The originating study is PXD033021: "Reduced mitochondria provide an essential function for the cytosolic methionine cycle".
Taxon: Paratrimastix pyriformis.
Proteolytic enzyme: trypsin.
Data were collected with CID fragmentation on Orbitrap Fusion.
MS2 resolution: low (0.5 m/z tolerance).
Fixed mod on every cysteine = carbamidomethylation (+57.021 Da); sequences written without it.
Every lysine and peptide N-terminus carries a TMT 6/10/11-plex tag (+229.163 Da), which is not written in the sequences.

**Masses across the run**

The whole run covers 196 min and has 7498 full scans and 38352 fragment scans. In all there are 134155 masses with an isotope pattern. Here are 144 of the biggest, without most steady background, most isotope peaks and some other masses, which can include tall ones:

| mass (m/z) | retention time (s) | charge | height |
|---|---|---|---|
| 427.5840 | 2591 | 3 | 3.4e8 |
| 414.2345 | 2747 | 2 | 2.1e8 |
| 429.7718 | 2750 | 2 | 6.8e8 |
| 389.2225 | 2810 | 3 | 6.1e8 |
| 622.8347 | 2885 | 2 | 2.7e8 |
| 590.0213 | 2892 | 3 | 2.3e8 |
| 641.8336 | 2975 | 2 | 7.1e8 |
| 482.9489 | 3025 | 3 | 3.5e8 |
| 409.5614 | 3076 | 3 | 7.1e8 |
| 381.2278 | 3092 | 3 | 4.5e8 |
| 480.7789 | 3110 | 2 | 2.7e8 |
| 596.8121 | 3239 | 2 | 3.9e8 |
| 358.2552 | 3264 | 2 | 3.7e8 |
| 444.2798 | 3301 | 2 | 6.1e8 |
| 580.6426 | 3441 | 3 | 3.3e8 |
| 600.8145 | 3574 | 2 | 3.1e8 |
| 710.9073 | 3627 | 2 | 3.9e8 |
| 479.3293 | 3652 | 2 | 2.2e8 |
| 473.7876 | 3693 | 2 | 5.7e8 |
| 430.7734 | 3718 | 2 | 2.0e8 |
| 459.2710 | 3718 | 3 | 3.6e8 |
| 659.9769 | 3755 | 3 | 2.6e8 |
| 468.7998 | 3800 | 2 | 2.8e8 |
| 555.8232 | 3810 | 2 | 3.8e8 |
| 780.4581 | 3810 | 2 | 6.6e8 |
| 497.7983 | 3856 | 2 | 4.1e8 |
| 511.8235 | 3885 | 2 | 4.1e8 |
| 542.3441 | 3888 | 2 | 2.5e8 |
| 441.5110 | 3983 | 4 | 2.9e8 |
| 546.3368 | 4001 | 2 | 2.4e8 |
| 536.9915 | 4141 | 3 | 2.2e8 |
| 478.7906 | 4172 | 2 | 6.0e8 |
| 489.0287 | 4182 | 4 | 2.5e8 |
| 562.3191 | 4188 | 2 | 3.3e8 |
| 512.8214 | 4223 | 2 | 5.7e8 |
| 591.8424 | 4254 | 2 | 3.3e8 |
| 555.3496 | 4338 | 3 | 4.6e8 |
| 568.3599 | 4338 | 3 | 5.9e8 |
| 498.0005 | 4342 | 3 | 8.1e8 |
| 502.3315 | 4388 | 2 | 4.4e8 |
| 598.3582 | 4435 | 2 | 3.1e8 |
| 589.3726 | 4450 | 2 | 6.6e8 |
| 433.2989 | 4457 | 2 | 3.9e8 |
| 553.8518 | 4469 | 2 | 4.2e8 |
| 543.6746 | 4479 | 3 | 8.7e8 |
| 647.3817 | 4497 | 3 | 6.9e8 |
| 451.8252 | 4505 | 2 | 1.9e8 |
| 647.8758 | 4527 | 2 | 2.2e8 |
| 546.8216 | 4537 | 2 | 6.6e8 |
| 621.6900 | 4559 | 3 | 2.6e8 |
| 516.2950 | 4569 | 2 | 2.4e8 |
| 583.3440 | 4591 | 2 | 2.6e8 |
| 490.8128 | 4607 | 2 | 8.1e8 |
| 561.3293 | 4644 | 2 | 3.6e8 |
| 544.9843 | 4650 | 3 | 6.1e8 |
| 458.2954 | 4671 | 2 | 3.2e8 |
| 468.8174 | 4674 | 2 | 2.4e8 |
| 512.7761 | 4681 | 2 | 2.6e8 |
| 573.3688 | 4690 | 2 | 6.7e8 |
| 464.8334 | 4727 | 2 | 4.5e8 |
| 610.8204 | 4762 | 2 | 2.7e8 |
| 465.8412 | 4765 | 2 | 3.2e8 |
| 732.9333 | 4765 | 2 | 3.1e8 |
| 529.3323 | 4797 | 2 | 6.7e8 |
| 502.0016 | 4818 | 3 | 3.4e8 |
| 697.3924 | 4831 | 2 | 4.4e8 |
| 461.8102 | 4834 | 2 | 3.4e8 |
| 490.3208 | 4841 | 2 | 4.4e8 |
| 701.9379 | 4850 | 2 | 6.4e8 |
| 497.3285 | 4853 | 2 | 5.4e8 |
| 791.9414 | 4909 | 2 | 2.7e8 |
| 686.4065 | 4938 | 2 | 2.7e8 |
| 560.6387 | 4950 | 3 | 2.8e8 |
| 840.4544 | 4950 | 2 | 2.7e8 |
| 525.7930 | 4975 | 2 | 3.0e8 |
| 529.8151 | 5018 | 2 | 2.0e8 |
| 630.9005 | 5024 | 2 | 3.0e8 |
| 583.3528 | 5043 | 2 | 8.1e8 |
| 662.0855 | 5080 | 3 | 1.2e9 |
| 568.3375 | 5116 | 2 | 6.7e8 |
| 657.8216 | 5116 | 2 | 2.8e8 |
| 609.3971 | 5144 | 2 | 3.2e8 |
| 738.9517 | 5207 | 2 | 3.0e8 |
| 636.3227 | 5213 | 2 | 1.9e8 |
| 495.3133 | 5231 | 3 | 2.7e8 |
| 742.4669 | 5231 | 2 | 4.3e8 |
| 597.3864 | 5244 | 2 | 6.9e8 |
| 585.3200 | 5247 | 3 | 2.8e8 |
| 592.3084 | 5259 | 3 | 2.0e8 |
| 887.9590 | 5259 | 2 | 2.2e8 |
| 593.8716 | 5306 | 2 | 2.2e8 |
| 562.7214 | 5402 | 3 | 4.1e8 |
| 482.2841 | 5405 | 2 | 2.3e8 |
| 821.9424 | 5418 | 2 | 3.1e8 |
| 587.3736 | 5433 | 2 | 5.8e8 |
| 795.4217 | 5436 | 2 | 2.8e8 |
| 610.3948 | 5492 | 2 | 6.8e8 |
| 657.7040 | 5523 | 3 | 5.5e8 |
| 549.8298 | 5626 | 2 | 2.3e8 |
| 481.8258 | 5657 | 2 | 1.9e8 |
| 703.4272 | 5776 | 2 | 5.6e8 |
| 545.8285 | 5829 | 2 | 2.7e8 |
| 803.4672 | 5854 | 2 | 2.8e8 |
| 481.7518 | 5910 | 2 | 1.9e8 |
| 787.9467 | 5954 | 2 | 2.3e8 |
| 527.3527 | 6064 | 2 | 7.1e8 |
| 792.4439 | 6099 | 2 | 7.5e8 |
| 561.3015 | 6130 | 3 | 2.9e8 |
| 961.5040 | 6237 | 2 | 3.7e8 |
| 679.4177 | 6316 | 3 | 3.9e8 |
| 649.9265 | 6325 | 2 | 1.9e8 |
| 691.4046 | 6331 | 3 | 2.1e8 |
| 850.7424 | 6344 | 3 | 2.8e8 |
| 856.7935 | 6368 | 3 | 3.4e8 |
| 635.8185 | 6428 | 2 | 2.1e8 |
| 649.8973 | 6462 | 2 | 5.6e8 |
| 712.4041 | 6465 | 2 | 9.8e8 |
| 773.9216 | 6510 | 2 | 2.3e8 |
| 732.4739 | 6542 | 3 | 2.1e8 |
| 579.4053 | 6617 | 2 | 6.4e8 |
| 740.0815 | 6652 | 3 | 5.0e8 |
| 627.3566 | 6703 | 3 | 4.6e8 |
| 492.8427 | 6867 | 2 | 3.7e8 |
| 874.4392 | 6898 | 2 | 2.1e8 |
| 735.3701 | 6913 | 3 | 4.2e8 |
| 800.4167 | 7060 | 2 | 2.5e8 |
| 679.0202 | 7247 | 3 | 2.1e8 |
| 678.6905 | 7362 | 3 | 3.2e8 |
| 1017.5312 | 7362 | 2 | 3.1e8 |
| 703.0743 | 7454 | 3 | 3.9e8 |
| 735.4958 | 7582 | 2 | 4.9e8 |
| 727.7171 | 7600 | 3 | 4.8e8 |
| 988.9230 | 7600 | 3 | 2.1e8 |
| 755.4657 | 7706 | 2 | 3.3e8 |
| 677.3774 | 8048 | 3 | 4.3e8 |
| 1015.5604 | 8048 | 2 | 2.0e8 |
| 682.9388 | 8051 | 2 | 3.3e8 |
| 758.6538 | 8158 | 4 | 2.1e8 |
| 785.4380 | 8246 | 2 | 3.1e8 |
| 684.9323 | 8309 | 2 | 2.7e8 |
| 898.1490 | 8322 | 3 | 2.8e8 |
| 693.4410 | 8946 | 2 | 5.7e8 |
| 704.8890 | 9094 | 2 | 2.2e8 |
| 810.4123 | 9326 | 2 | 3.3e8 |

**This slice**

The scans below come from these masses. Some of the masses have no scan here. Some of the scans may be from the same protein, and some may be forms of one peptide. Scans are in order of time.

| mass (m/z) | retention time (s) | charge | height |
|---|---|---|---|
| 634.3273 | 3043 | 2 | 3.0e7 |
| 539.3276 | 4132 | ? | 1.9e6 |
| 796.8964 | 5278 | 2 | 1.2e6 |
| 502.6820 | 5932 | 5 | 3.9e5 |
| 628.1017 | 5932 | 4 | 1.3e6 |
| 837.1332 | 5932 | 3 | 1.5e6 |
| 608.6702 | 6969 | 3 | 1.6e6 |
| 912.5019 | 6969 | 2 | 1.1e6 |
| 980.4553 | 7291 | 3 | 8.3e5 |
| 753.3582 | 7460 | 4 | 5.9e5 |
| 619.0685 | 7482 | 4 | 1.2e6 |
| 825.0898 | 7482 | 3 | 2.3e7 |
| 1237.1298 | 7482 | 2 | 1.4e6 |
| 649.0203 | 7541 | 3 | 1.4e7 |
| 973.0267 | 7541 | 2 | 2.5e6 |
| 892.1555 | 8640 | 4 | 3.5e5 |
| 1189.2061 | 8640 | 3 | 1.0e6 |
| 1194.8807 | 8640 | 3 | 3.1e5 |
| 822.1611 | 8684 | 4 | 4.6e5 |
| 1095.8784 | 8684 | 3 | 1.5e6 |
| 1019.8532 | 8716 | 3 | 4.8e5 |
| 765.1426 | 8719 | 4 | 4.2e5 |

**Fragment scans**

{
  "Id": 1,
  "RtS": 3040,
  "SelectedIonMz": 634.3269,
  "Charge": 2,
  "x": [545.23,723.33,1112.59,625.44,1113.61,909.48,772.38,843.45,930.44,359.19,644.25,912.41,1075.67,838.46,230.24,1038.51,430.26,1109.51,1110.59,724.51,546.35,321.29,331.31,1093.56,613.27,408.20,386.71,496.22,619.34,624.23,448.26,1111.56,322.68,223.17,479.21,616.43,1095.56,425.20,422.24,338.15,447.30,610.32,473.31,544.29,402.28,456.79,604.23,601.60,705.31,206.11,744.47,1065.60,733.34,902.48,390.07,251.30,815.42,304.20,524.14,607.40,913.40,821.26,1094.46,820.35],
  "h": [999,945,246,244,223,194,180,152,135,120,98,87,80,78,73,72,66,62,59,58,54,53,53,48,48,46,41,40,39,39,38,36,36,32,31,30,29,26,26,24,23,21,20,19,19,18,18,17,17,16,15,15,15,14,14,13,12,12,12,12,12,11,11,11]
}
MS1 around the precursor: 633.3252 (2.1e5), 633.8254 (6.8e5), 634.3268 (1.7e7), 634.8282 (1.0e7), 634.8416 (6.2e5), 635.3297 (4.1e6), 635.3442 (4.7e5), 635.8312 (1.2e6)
Shortlist:
- EADVQASYR (very high, 99%)
Peak assignments: 331.31 a(1), 338.15 y(2), 359.19 b(1), 408.20 y(3)-NH3, 425.20 y(3), 430.26 b(2), 479.21 y(4)-NH3, 496.22 y(4), 545.23 b(3), 546.35 b(3) iso1, 624.23 y(5), 625.44 prec-H2O^2+, 644.25 b(4), 723.33 y(6), 724.51 y(6) iso1, 772.38 b(5), 838.46 y(7), 843.45 b(6), 909.48 y(8), 912.41 b(7)-H2O, 930.44 b(7), 1093.56 b(8), 1094.46 b(8) iso1

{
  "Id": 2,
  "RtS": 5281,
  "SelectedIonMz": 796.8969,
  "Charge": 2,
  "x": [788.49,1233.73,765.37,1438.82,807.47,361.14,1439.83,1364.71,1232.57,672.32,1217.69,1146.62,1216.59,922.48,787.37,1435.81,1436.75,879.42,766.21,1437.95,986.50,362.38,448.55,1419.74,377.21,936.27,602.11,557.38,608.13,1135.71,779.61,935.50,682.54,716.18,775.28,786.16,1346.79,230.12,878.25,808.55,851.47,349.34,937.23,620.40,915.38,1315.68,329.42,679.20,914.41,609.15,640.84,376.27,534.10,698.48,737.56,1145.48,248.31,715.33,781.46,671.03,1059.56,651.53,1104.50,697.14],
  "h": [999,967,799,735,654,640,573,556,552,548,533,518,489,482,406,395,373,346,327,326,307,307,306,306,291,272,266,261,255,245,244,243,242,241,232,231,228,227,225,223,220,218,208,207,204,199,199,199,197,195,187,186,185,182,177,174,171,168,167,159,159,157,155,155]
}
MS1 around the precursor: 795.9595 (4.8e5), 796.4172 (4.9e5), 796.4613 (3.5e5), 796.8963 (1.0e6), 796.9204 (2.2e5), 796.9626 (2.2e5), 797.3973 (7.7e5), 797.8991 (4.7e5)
Shortlist:
- FACAQAGPAEWR (very high, 99%)
Peak assignments: 349.34 a(1) or y(6)-H2O^2+, 361.14 y(2), 377.21 b(1), 679.20 b(4), 715.33 y(6), 807.47 b(5), 808.55 b(5) iso1, 914.41 y(8), 935.50 b(7), 1145.48 y(10), 1216.59 y(11), 1232.57 b(10)

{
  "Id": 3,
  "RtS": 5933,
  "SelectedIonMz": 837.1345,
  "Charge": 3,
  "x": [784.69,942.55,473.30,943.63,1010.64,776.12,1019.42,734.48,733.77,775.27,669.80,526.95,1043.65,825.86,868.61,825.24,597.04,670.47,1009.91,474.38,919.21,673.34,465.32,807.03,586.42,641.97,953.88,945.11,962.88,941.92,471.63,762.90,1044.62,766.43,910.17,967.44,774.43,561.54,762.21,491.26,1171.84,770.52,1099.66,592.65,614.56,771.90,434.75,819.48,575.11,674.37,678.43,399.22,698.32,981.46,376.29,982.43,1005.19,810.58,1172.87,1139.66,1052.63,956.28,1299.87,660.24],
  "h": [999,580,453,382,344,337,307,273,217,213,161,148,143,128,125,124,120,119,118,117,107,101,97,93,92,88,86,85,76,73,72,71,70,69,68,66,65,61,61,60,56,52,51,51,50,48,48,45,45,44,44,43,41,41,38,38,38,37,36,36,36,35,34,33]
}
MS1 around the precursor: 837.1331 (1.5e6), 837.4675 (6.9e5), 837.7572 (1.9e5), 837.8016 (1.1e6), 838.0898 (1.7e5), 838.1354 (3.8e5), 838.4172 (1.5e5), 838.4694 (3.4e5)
Shortlist:
- AMVEHAIASAQQTPATSLPK (very high, 99%)
Peak assignments: 376.29 y(1), 399.22 b(5)^2+, 434.75 b(6)^2+, 473.30 y(2), 474.38 y(2) iso1, 491.26 b(7)^2+, 526.95 b(8)^2+, 586.42 y(3), 597.04 b(10)-H2O^2+, 669.80 b(11)^2+, 673.34 y(4), 674.37 y(4) iso1, 733.77 b(12)^2+, 774.43 y(5), 784.69 b(13)^2+, 868.61 b(15)^2+, 919.21 b(16)^2+, 942.55 y(7), 943.63 y(7) iso1, 981.46 b(7), 1019.42 b(18)^2+, 1043.65 y(8), 1044.62 y(8) iso1, 1052.63 b(8), 1139.66 b(9), 1299.87 y(10)

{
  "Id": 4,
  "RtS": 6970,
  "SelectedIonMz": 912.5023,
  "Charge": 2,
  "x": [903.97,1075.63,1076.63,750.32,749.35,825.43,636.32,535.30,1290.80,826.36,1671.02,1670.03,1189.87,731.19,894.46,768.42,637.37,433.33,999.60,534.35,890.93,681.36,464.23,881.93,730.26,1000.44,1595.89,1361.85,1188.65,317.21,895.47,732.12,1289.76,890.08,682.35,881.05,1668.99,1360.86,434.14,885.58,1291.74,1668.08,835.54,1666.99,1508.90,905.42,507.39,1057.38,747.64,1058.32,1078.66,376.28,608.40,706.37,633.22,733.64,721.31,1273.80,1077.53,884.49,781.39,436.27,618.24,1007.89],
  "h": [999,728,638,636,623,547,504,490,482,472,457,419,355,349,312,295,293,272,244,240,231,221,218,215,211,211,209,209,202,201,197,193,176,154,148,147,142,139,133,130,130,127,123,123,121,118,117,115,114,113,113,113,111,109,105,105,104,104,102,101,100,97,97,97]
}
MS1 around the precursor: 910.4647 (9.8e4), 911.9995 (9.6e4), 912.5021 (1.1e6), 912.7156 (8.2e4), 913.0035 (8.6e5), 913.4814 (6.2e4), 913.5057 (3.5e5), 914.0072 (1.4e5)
Shortlist:
- SFATLYSGSFTGK (very high, 99%)
Peak assignments: 317.21 b(1), 376.28 y(1), 433.33 y(2), 436.27 a(2), 464.23 b(2), 507.39 a(3), 534.35 y(3), 535.30 b(3), 608.40 a(4), 618.24 b(4)-H2O, 636.32 b(4), 681.36 y(4), 749.35 b(5), 768.42 y(5), 825.43 y(6), 884.49 a(6), 894.46 b(6)-H2O, 903.97 prec-H2O^2+, 999.60 b(7), 1075.63 y(8), 1188.65 y(9), 1289.76 y(10), 1290.80 b(10), 1291.74 b(10) iso1

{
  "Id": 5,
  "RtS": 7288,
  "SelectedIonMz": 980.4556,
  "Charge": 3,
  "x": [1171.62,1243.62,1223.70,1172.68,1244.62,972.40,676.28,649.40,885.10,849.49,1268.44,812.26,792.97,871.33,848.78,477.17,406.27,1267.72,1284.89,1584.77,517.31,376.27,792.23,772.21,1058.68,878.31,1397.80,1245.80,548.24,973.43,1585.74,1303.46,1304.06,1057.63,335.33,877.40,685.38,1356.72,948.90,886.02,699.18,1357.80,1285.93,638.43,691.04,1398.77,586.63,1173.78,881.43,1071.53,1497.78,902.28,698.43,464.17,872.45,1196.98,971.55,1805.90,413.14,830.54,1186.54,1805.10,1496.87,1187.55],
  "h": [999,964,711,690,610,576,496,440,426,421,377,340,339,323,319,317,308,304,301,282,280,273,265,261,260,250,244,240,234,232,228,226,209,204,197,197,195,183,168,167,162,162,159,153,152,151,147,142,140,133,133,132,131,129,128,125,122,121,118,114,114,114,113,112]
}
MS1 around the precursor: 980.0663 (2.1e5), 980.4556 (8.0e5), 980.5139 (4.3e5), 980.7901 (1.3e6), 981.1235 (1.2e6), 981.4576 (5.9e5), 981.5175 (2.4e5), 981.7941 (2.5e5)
Shortlist:
- ESAPASVDANPEWLGDVCYTAAACR (very high, 99%)
Peak assignments: 335.33 y(2), 406.27 y(3), 477.17 y(4), 517.31 b(3), 548.24 y(5), 649.40 y(6), 685.38 b(5), 699.18 b(12)^2+, 772.21 y(13)^2+ or b(6), 792.23 b(13)^2+, 812.26 y(7), 848.78 b(14)^2+, 871.33 b(7), 872.45 b(7) iso1, 877.40 b(15)^2+, 885.10 y(15)^2+, 972.40 y(8), 973.43 y(8) iso1, 1057.63 b(9), 1071.53 y(9), 1171.62 b(10), 1172.68 b(10) iso1, 1186.54 y(10), 1196.98 b(20)^2+, 1243.62 y(11), 1244.62 y(11) iso1, 1267.72 b(22)^2+, 1268.44 b(11), 1303.46 b(23)^2+, 1356.72 y(12), 1357.80 y(12) iso1, 1397.80 b(12), 1398.77 b(12) iso1

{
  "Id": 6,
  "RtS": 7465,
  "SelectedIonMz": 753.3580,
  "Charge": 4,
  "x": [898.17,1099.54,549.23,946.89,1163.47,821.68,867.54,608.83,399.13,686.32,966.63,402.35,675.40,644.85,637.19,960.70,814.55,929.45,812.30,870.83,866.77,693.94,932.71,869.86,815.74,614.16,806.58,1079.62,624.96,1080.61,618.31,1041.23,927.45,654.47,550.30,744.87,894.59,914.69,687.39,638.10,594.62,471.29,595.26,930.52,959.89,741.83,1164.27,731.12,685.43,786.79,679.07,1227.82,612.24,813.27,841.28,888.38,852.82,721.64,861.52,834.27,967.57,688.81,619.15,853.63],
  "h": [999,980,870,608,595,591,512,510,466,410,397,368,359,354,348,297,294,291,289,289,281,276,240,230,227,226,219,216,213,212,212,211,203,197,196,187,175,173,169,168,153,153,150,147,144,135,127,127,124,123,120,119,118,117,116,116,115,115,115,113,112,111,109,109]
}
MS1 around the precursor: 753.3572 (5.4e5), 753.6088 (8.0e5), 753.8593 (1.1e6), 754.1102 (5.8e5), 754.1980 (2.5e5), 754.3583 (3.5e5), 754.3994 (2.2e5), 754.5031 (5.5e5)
Shortlist:
- GLAFGPCFHGLEGCWYDQHFAVGR (very high, 99%)
Peak assignments: 402.35 y(4), 471.29 b(3), 549.23 y(5), 550.30 y(5) iso1, 608.83 b(9)^2+, 618.31 b(4), 619.15 b(4) iso1, 637.19 b(10)^2+, 644.85 y(16)^3+, 675.40 b(5), 686.32 y(6), 687.39 y(6) iso1, 693.94 b(11)^2+ or y(17)^3+, 786.79 b(13)^2+, 814.55 y(7), 821.68 b(19)^3+, 866.77 b(14)^2+, 869.86 y(14)^2+, 898.17 y(15)^2+, 929.45 y(8), 930.52 y(8) iso1, 959.89 b(15)^2+, 966.63 y(16)^2+, 1079.62 b(8), 1163.47 b(18)^2+

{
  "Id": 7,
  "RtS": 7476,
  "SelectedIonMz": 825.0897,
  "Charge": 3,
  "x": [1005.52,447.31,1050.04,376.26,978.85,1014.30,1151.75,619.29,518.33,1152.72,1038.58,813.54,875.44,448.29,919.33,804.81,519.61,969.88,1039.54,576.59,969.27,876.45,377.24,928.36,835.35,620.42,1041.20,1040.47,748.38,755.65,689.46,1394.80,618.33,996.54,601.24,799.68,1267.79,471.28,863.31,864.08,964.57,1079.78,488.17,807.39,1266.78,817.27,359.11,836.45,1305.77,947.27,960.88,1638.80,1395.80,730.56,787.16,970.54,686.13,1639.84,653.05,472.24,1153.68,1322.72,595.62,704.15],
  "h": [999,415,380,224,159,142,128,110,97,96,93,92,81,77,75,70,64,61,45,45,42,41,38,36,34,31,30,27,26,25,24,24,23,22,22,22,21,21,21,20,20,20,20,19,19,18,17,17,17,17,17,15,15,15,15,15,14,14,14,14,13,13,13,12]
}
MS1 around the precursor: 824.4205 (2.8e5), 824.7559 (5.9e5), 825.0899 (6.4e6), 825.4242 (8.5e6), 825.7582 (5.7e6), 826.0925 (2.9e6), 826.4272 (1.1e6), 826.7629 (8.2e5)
Shortlist:
- LGAFADAYIDQDESETAAK (very high, 99%)
Peak assignments: 376.26 y(1), 377.24 y(1) iso1, 447.31 y(2), 448.29 y(2) iso1, 471.28 b(3), 518.33 y(3), 576.59 b(9)^2+, 618.33 b(4), 619.29 y(4), 620.42 y(4) iso1, 689.46 b(5), 748.38 y(5), 755.65 b(12)^2+, 863.31 b(14)^2+, 875.44 b(7), 876.45 b(7) iso1, 964.57 y(7), 978.85 b(16)^2+, 1014.30 b(17)^2+, 1038.58 b(8), 1039.54 b(8) iso1, 1151.75 b(9), 1152.72 b(9) iso1, 1394.80 b(11), 1395.80 b(11) iso1, 1638.80 b(13), 1639.84 b(13) iso1

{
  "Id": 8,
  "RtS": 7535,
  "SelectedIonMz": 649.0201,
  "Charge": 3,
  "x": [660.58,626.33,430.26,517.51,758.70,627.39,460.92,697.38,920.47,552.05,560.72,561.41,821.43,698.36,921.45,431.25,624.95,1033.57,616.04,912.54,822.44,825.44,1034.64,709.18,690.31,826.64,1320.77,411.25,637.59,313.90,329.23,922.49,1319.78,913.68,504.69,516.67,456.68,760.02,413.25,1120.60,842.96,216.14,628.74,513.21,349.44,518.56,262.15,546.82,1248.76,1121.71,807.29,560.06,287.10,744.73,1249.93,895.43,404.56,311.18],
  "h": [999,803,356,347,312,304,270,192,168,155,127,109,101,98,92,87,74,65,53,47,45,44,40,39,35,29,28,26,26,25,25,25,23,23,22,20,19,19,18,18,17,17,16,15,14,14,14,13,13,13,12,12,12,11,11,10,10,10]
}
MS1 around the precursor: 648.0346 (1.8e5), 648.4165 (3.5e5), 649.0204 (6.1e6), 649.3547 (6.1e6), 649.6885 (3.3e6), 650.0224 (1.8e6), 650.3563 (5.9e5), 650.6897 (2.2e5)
Shortlist:
- VTMEMVLSQAPVPASR (very high, 99%)
Peak assignments: 313.90 y(6)^2+, 329.23 b(1), 411.25 b(5)^2+, 430.26 y(4) or b(2), 460.92 b(6)^2+, 517.51 b(7)^2+, 552.05 b(8)-H2O^2+, 560.72 b(8)^2+, 561.41 b(3), 616.04 b(9)-H2O^2+, 624.95 b(9)^2+, 626.33 y(6), 627.39 y(6) iso1, 660.58 b(10)^2+, 690.31 b(4), 697.38 y(7), 698.36 y(7) iso1, 758.70 b(12)^2+ or y(14)^2+, 821.43 b(5), 822.44 b(5) iso1, 825.44 y(8), 826.64 y(8) iso1, 912.54 y(9), 913.68 y(9) iso1, 920.47 b(6), 921.45 b(6) iso1, 1033.57 b(7), 1034.64 b(7) iso1, 1120.60 b(8), 1121.71 b(8) iso1, 1319.78 b(10)

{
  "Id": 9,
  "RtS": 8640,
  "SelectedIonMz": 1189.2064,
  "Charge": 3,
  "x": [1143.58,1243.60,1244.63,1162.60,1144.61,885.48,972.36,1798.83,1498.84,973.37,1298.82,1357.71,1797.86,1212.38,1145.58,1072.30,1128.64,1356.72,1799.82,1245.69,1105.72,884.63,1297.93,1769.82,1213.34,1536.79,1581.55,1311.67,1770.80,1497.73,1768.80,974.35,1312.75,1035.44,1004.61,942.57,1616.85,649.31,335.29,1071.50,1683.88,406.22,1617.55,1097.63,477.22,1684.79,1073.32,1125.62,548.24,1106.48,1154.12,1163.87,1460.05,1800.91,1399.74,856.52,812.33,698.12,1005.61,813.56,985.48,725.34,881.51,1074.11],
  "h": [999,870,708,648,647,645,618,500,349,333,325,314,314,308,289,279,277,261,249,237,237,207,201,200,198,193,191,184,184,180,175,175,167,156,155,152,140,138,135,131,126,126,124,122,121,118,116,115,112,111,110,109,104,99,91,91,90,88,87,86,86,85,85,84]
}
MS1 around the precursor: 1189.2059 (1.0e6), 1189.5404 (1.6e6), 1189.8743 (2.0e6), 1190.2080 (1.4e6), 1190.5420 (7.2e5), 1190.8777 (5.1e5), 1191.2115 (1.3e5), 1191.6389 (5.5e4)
Relative to scan 5, this peptide measures about 626.25 Da heavier. Shared peaks include scan 5's y(4), y(5), y(6), y(7), y(8), y(9), y(11) and y(12). Moved by the same mass: scan 5's b(3) to 1143.58 (b(8) here), b(5) to 1311.67 (b(10) here), b(7) to 1497.73 (b(12) here), b(9) to 1683.88 (b(14) here), b(10) to 1797.86 (b(15) here).
Shortlist:
- YQGFMESAPASVDANPEWLGDVCYTAAACR (very high, 99%)
Peak assignments: 335.29 y(2), 406.22 y(3), 477.22 y(4), 548.24 y(5), 649.31 y(6), 725.34 b(4), 812.33 y(7), 856.52 b(5), 972.36 y(8), 973.37 y(8) iso1, 985.48 b(6), 1035.44 y(18)^2+, 1071.50 y(9), 1105.72 b(18)^2+, 1125.62 b(8)-H2O, 1143.58 b(8), 1144.61 b(8) iso1, 1163.87 y(21)^2+, 1212.38 y(22)^2+, 1243.60 y(11), 1244.63 y(11) iso1, 1297.93 b(22)^2+, 1311.67 b(10), 1312.75 b(10) iso1, 1356.72 y(12), 1497.73 b(12), 1683.88 b(14), 1684.79 b(14) iso1, 1768.80 y(15), 1769.82 y(15) iso1, 1797.86 b(15)

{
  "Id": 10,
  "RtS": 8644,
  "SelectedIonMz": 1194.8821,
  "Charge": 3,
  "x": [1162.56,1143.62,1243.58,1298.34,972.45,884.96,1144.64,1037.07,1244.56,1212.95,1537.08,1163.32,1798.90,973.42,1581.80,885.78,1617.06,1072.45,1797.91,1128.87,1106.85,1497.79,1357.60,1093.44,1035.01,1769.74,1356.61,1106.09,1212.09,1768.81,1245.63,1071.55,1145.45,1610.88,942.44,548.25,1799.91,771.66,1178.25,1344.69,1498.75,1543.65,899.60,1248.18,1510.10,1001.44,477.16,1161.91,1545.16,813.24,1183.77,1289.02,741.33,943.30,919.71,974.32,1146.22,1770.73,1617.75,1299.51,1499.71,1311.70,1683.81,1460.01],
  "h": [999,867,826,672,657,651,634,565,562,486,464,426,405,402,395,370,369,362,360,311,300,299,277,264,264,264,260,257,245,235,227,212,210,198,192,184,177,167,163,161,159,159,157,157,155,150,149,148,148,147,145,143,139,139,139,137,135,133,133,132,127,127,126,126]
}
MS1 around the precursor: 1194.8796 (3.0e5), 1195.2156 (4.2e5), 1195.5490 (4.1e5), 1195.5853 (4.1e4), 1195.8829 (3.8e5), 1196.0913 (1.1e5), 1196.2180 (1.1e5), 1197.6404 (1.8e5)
Shortlist:
- YQGFM[+15.9949]ESAPASVDANPEWLGDVCYTAAACR via the M+1 peak (high, 85%)
- YQGFM[+15.9949]ESAPASVDAN[+0.9840]PEWLGDVCYTAAACR (very low, 5%)
Peak assignments, taking the likeliest candidate: 477.16 y(4), 548.25 y(5), 884.96 y(15)^2+, 972.45 y(8), 973.42 y(8) iso1, 1001.44 b(6), 1035.01 y(18)^2+, 1071.55 y(9), 1212.09 y(22)^2+, 1243.58 y(11), 1244.56 y(11) iso1, 1356.61 y(12), 1357.60 y(12) iso1, 1610.88 b(13)-H2O, 1768.81 y(15), 1769.74 y(15) iso1

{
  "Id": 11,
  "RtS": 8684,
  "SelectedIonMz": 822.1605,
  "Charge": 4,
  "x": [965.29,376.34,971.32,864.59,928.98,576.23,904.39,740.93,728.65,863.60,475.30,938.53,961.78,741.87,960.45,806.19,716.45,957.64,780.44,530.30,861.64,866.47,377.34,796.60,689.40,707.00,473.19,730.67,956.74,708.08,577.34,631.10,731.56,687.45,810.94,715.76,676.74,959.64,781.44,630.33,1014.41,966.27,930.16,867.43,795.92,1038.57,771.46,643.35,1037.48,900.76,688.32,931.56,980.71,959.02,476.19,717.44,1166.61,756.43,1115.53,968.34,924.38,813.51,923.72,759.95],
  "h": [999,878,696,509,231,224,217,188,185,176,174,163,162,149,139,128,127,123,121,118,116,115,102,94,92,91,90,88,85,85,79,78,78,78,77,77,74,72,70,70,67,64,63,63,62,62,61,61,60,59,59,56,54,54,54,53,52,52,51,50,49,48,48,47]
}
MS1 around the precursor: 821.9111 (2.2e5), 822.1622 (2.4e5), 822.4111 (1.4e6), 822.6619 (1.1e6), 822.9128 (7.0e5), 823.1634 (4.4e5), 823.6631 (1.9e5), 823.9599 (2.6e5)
Shortlist:
- SGVDSWVCCAEFVEGNPASSEVLTVK (high, 90%)
Peak assignments: 376.34 y(1), 377.34 y(1) iso1, 473.19 b(3), 475.30 y(2), 476.19 y(2) iso1, 576.23 y(3), 577.34 y(3) iso1, 687.45 y(11)^2+, 689.40 y(4), 740.93 b(11)^2+, 780.44 y(13)^2+, 956.74 b(15)^2+, 960.45 b(7)

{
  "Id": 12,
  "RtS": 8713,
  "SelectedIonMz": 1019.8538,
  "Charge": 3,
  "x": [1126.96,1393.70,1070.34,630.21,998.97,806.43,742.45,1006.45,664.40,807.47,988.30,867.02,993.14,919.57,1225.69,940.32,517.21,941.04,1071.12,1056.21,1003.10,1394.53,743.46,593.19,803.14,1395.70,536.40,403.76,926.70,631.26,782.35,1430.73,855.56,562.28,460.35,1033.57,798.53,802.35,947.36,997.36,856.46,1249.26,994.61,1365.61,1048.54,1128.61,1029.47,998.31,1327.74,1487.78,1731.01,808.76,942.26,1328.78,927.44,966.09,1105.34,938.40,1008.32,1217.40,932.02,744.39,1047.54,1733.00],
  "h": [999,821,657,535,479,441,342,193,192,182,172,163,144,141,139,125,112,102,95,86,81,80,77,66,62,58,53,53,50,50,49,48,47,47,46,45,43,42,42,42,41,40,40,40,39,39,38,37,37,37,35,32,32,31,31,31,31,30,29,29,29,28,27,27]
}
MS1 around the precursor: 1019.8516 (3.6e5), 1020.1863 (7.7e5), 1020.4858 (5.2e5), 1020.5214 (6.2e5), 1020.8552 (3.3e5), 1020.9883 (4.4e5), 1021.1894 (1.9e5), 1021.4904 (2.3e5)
Shortlist:
- VTVRPTEAEDFEEFMQLPM[+15.9949]WK (very high, 99%)
Peak assignments: 403.76 y(4)^2+, 460.35 y(5)^2+, 562.28 y(2), 664.40 b(10)^2+, 782.35 b(5), 802.35 b(12)^2+, 806.43 y(4), 807.47 y(4) iso1, 855.56 a(6), 867.02 b(13)^2+, 919.57 y(5), 940.32 b(14)^2+, 988.30 y(13)^2+, 994.61 b(7)-H2O, 1006.45 b(15)^2+, 1047.54 y(6), 1070.34 b(16)^2+, 1126.96 b(17)^2+, 1327.74 b(10), 1328.78 b(10) iso1, 1731.01 y(11), 1733.00 b(13)

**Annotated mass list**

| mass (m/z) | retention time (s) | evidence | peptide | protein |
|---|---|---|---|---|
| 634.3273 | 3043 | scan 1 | EADVQASYR | Narbonolide/10-deoxymethynolide synthase PikA1 (A0ABQ8U9J5) |
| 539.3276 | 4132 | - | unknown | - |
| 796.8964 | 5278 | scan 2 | FACAQAGPAEWR | Narbonolide/10-deoxymethynolide synthase PikA1 (A0ABQ8U9J5) |
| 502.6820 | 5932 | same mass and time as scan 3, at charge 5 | AMVEHAIASAQQTPATSLPK | Narbonolide/10-deoxymethynolide synthase PikA1 (A0ABQ8U9J5) |
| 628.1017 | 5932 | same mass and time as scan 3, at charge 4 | AMVEHAIASAQQTPATSLPK | Narbonolide/10-deoxymethynolide synthase PikA1 (A0ABQ8U9J5) |
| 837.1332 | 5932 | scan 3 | AMVEHAIASAQQTPATSLPK | Narbonolide/10-deoxymethynolide synthase PikA1 (A0ABQ8U9J5) |
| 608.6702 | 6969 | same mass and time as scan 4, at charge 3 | SFATLYSGSFTGK | Narbonolide/10-deoxymethynolide synthase PikA1 (A0ABQ8U9J5) |
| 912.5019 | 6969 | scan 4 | SFATLYSGSFTGK | Narbonolide/10-deoxymethynolide synthase PikA1 (A0ABQ8U9J5) |
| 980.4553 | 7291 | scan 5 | ESAPASVDANPEWLGDVCYTAAACR | Narbonolide/10-deoxymethynolide synthase PikA1 (A0ABQ8U9J5) |
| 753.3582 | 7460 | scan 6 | GLAFGPCFHGLEGCWYDQHFAVGR | Narbonolide/10-deoxymethynolide synthase PikA1 (A0ABQ8U9J5) |
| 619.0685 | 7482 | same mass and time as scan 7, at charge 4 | LGAFADAYIDQDESETAAK | Narbonolide/10-deoxymethynolide synthase PikA1 (A0ABQ8U9J5) |
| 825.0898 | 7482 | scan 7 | LGAFADAYIDQDESETAAK | Narbonolide/10-deoxymethynolide synthase PikA1 (A0ABQ8U9J5) |
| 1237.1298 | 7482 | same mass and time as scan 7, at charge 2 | LGAFADAYIDQDESETAAK | Narbonolide/10-deoxymethynolide synthase PikA1 (A0ABQ8U9J5) |
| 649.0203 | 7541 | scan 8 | VTMEMVLSQAPVPASR | Narbonolide/10-deoxymethynolide synthase PikA1 (A0ABQ8U9J5) |
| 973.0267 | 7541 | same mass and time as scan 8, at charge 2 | VTMEMVLSQAPVPASR | Narbonolide/10-deoxymethynolide synthase PikA1 (A0ABQ8U9J5) |
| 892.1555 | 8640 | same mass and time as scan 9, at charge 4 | YQGFMESAPASVDANPEWLGDVCYTAAACR | Narbonolide/10-deoxymethynolide synthase PikA1 (A0ABQ8U9J5) |
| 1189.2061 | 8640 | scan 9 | YQGFMESAPASVDANPEWLGDVCYTAAACR | Narbonolide/10-deoxymethynolide synthase PikA1 (A0ABQ8U9J5) |
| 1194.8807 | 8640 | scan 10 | YQGFM[+15.9949]ESAPASVDANPEWLGDVCYTAAACR via the M+1 peak | Narbonolide/10-deoxymethynolide synthase PikA1 (A0ABQ8U9J5) |
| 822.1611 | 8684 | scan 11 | SGVDSWVCCAEFVEGNPASSEVLTVK | Narbonolide/10-deoxymethynolide synthase PikA1 (A0ABQ8U9J5) |
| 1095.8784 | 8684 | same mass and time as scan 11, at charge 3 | SGVDSWVCCAEFVEGNPASSEVLTVK | Narbonolide/10-deoxymethynolide synthase PikA1 (A0ABQ8U9J5) |
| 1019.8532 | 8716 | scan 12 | VTVRPTEAEDFEEFMQLPM[+15.9949]WK | Narbonolide/10-deoxymethynolide synthase PikA1 (A0ABQ8U9J5) |
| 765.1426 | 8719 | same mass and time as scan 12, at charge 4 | VTVRPTEAEDFEEFMQLPM[+15.9949]WK | Narbonolide/10-deoxymethynolide synthase PikA1 (A0ABQ8U9J5) |

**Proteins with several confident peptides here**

- Scans 1, 2, 3, 4, 5, 6, 7, 8, 9, 10, 11 and 12: 11 peptides of Narbonolide/10-deoxymethynolide synthase PikA1 (PAPYR_8948, A0ABQ8U9J5). These scans cover residues 12119-12148, 12169-12187, 12523-12535, 12659-12674, 12730-12738, 12744-12767, 12827-12852, 12878-12897 and 12956-12988 of its 17079 residues.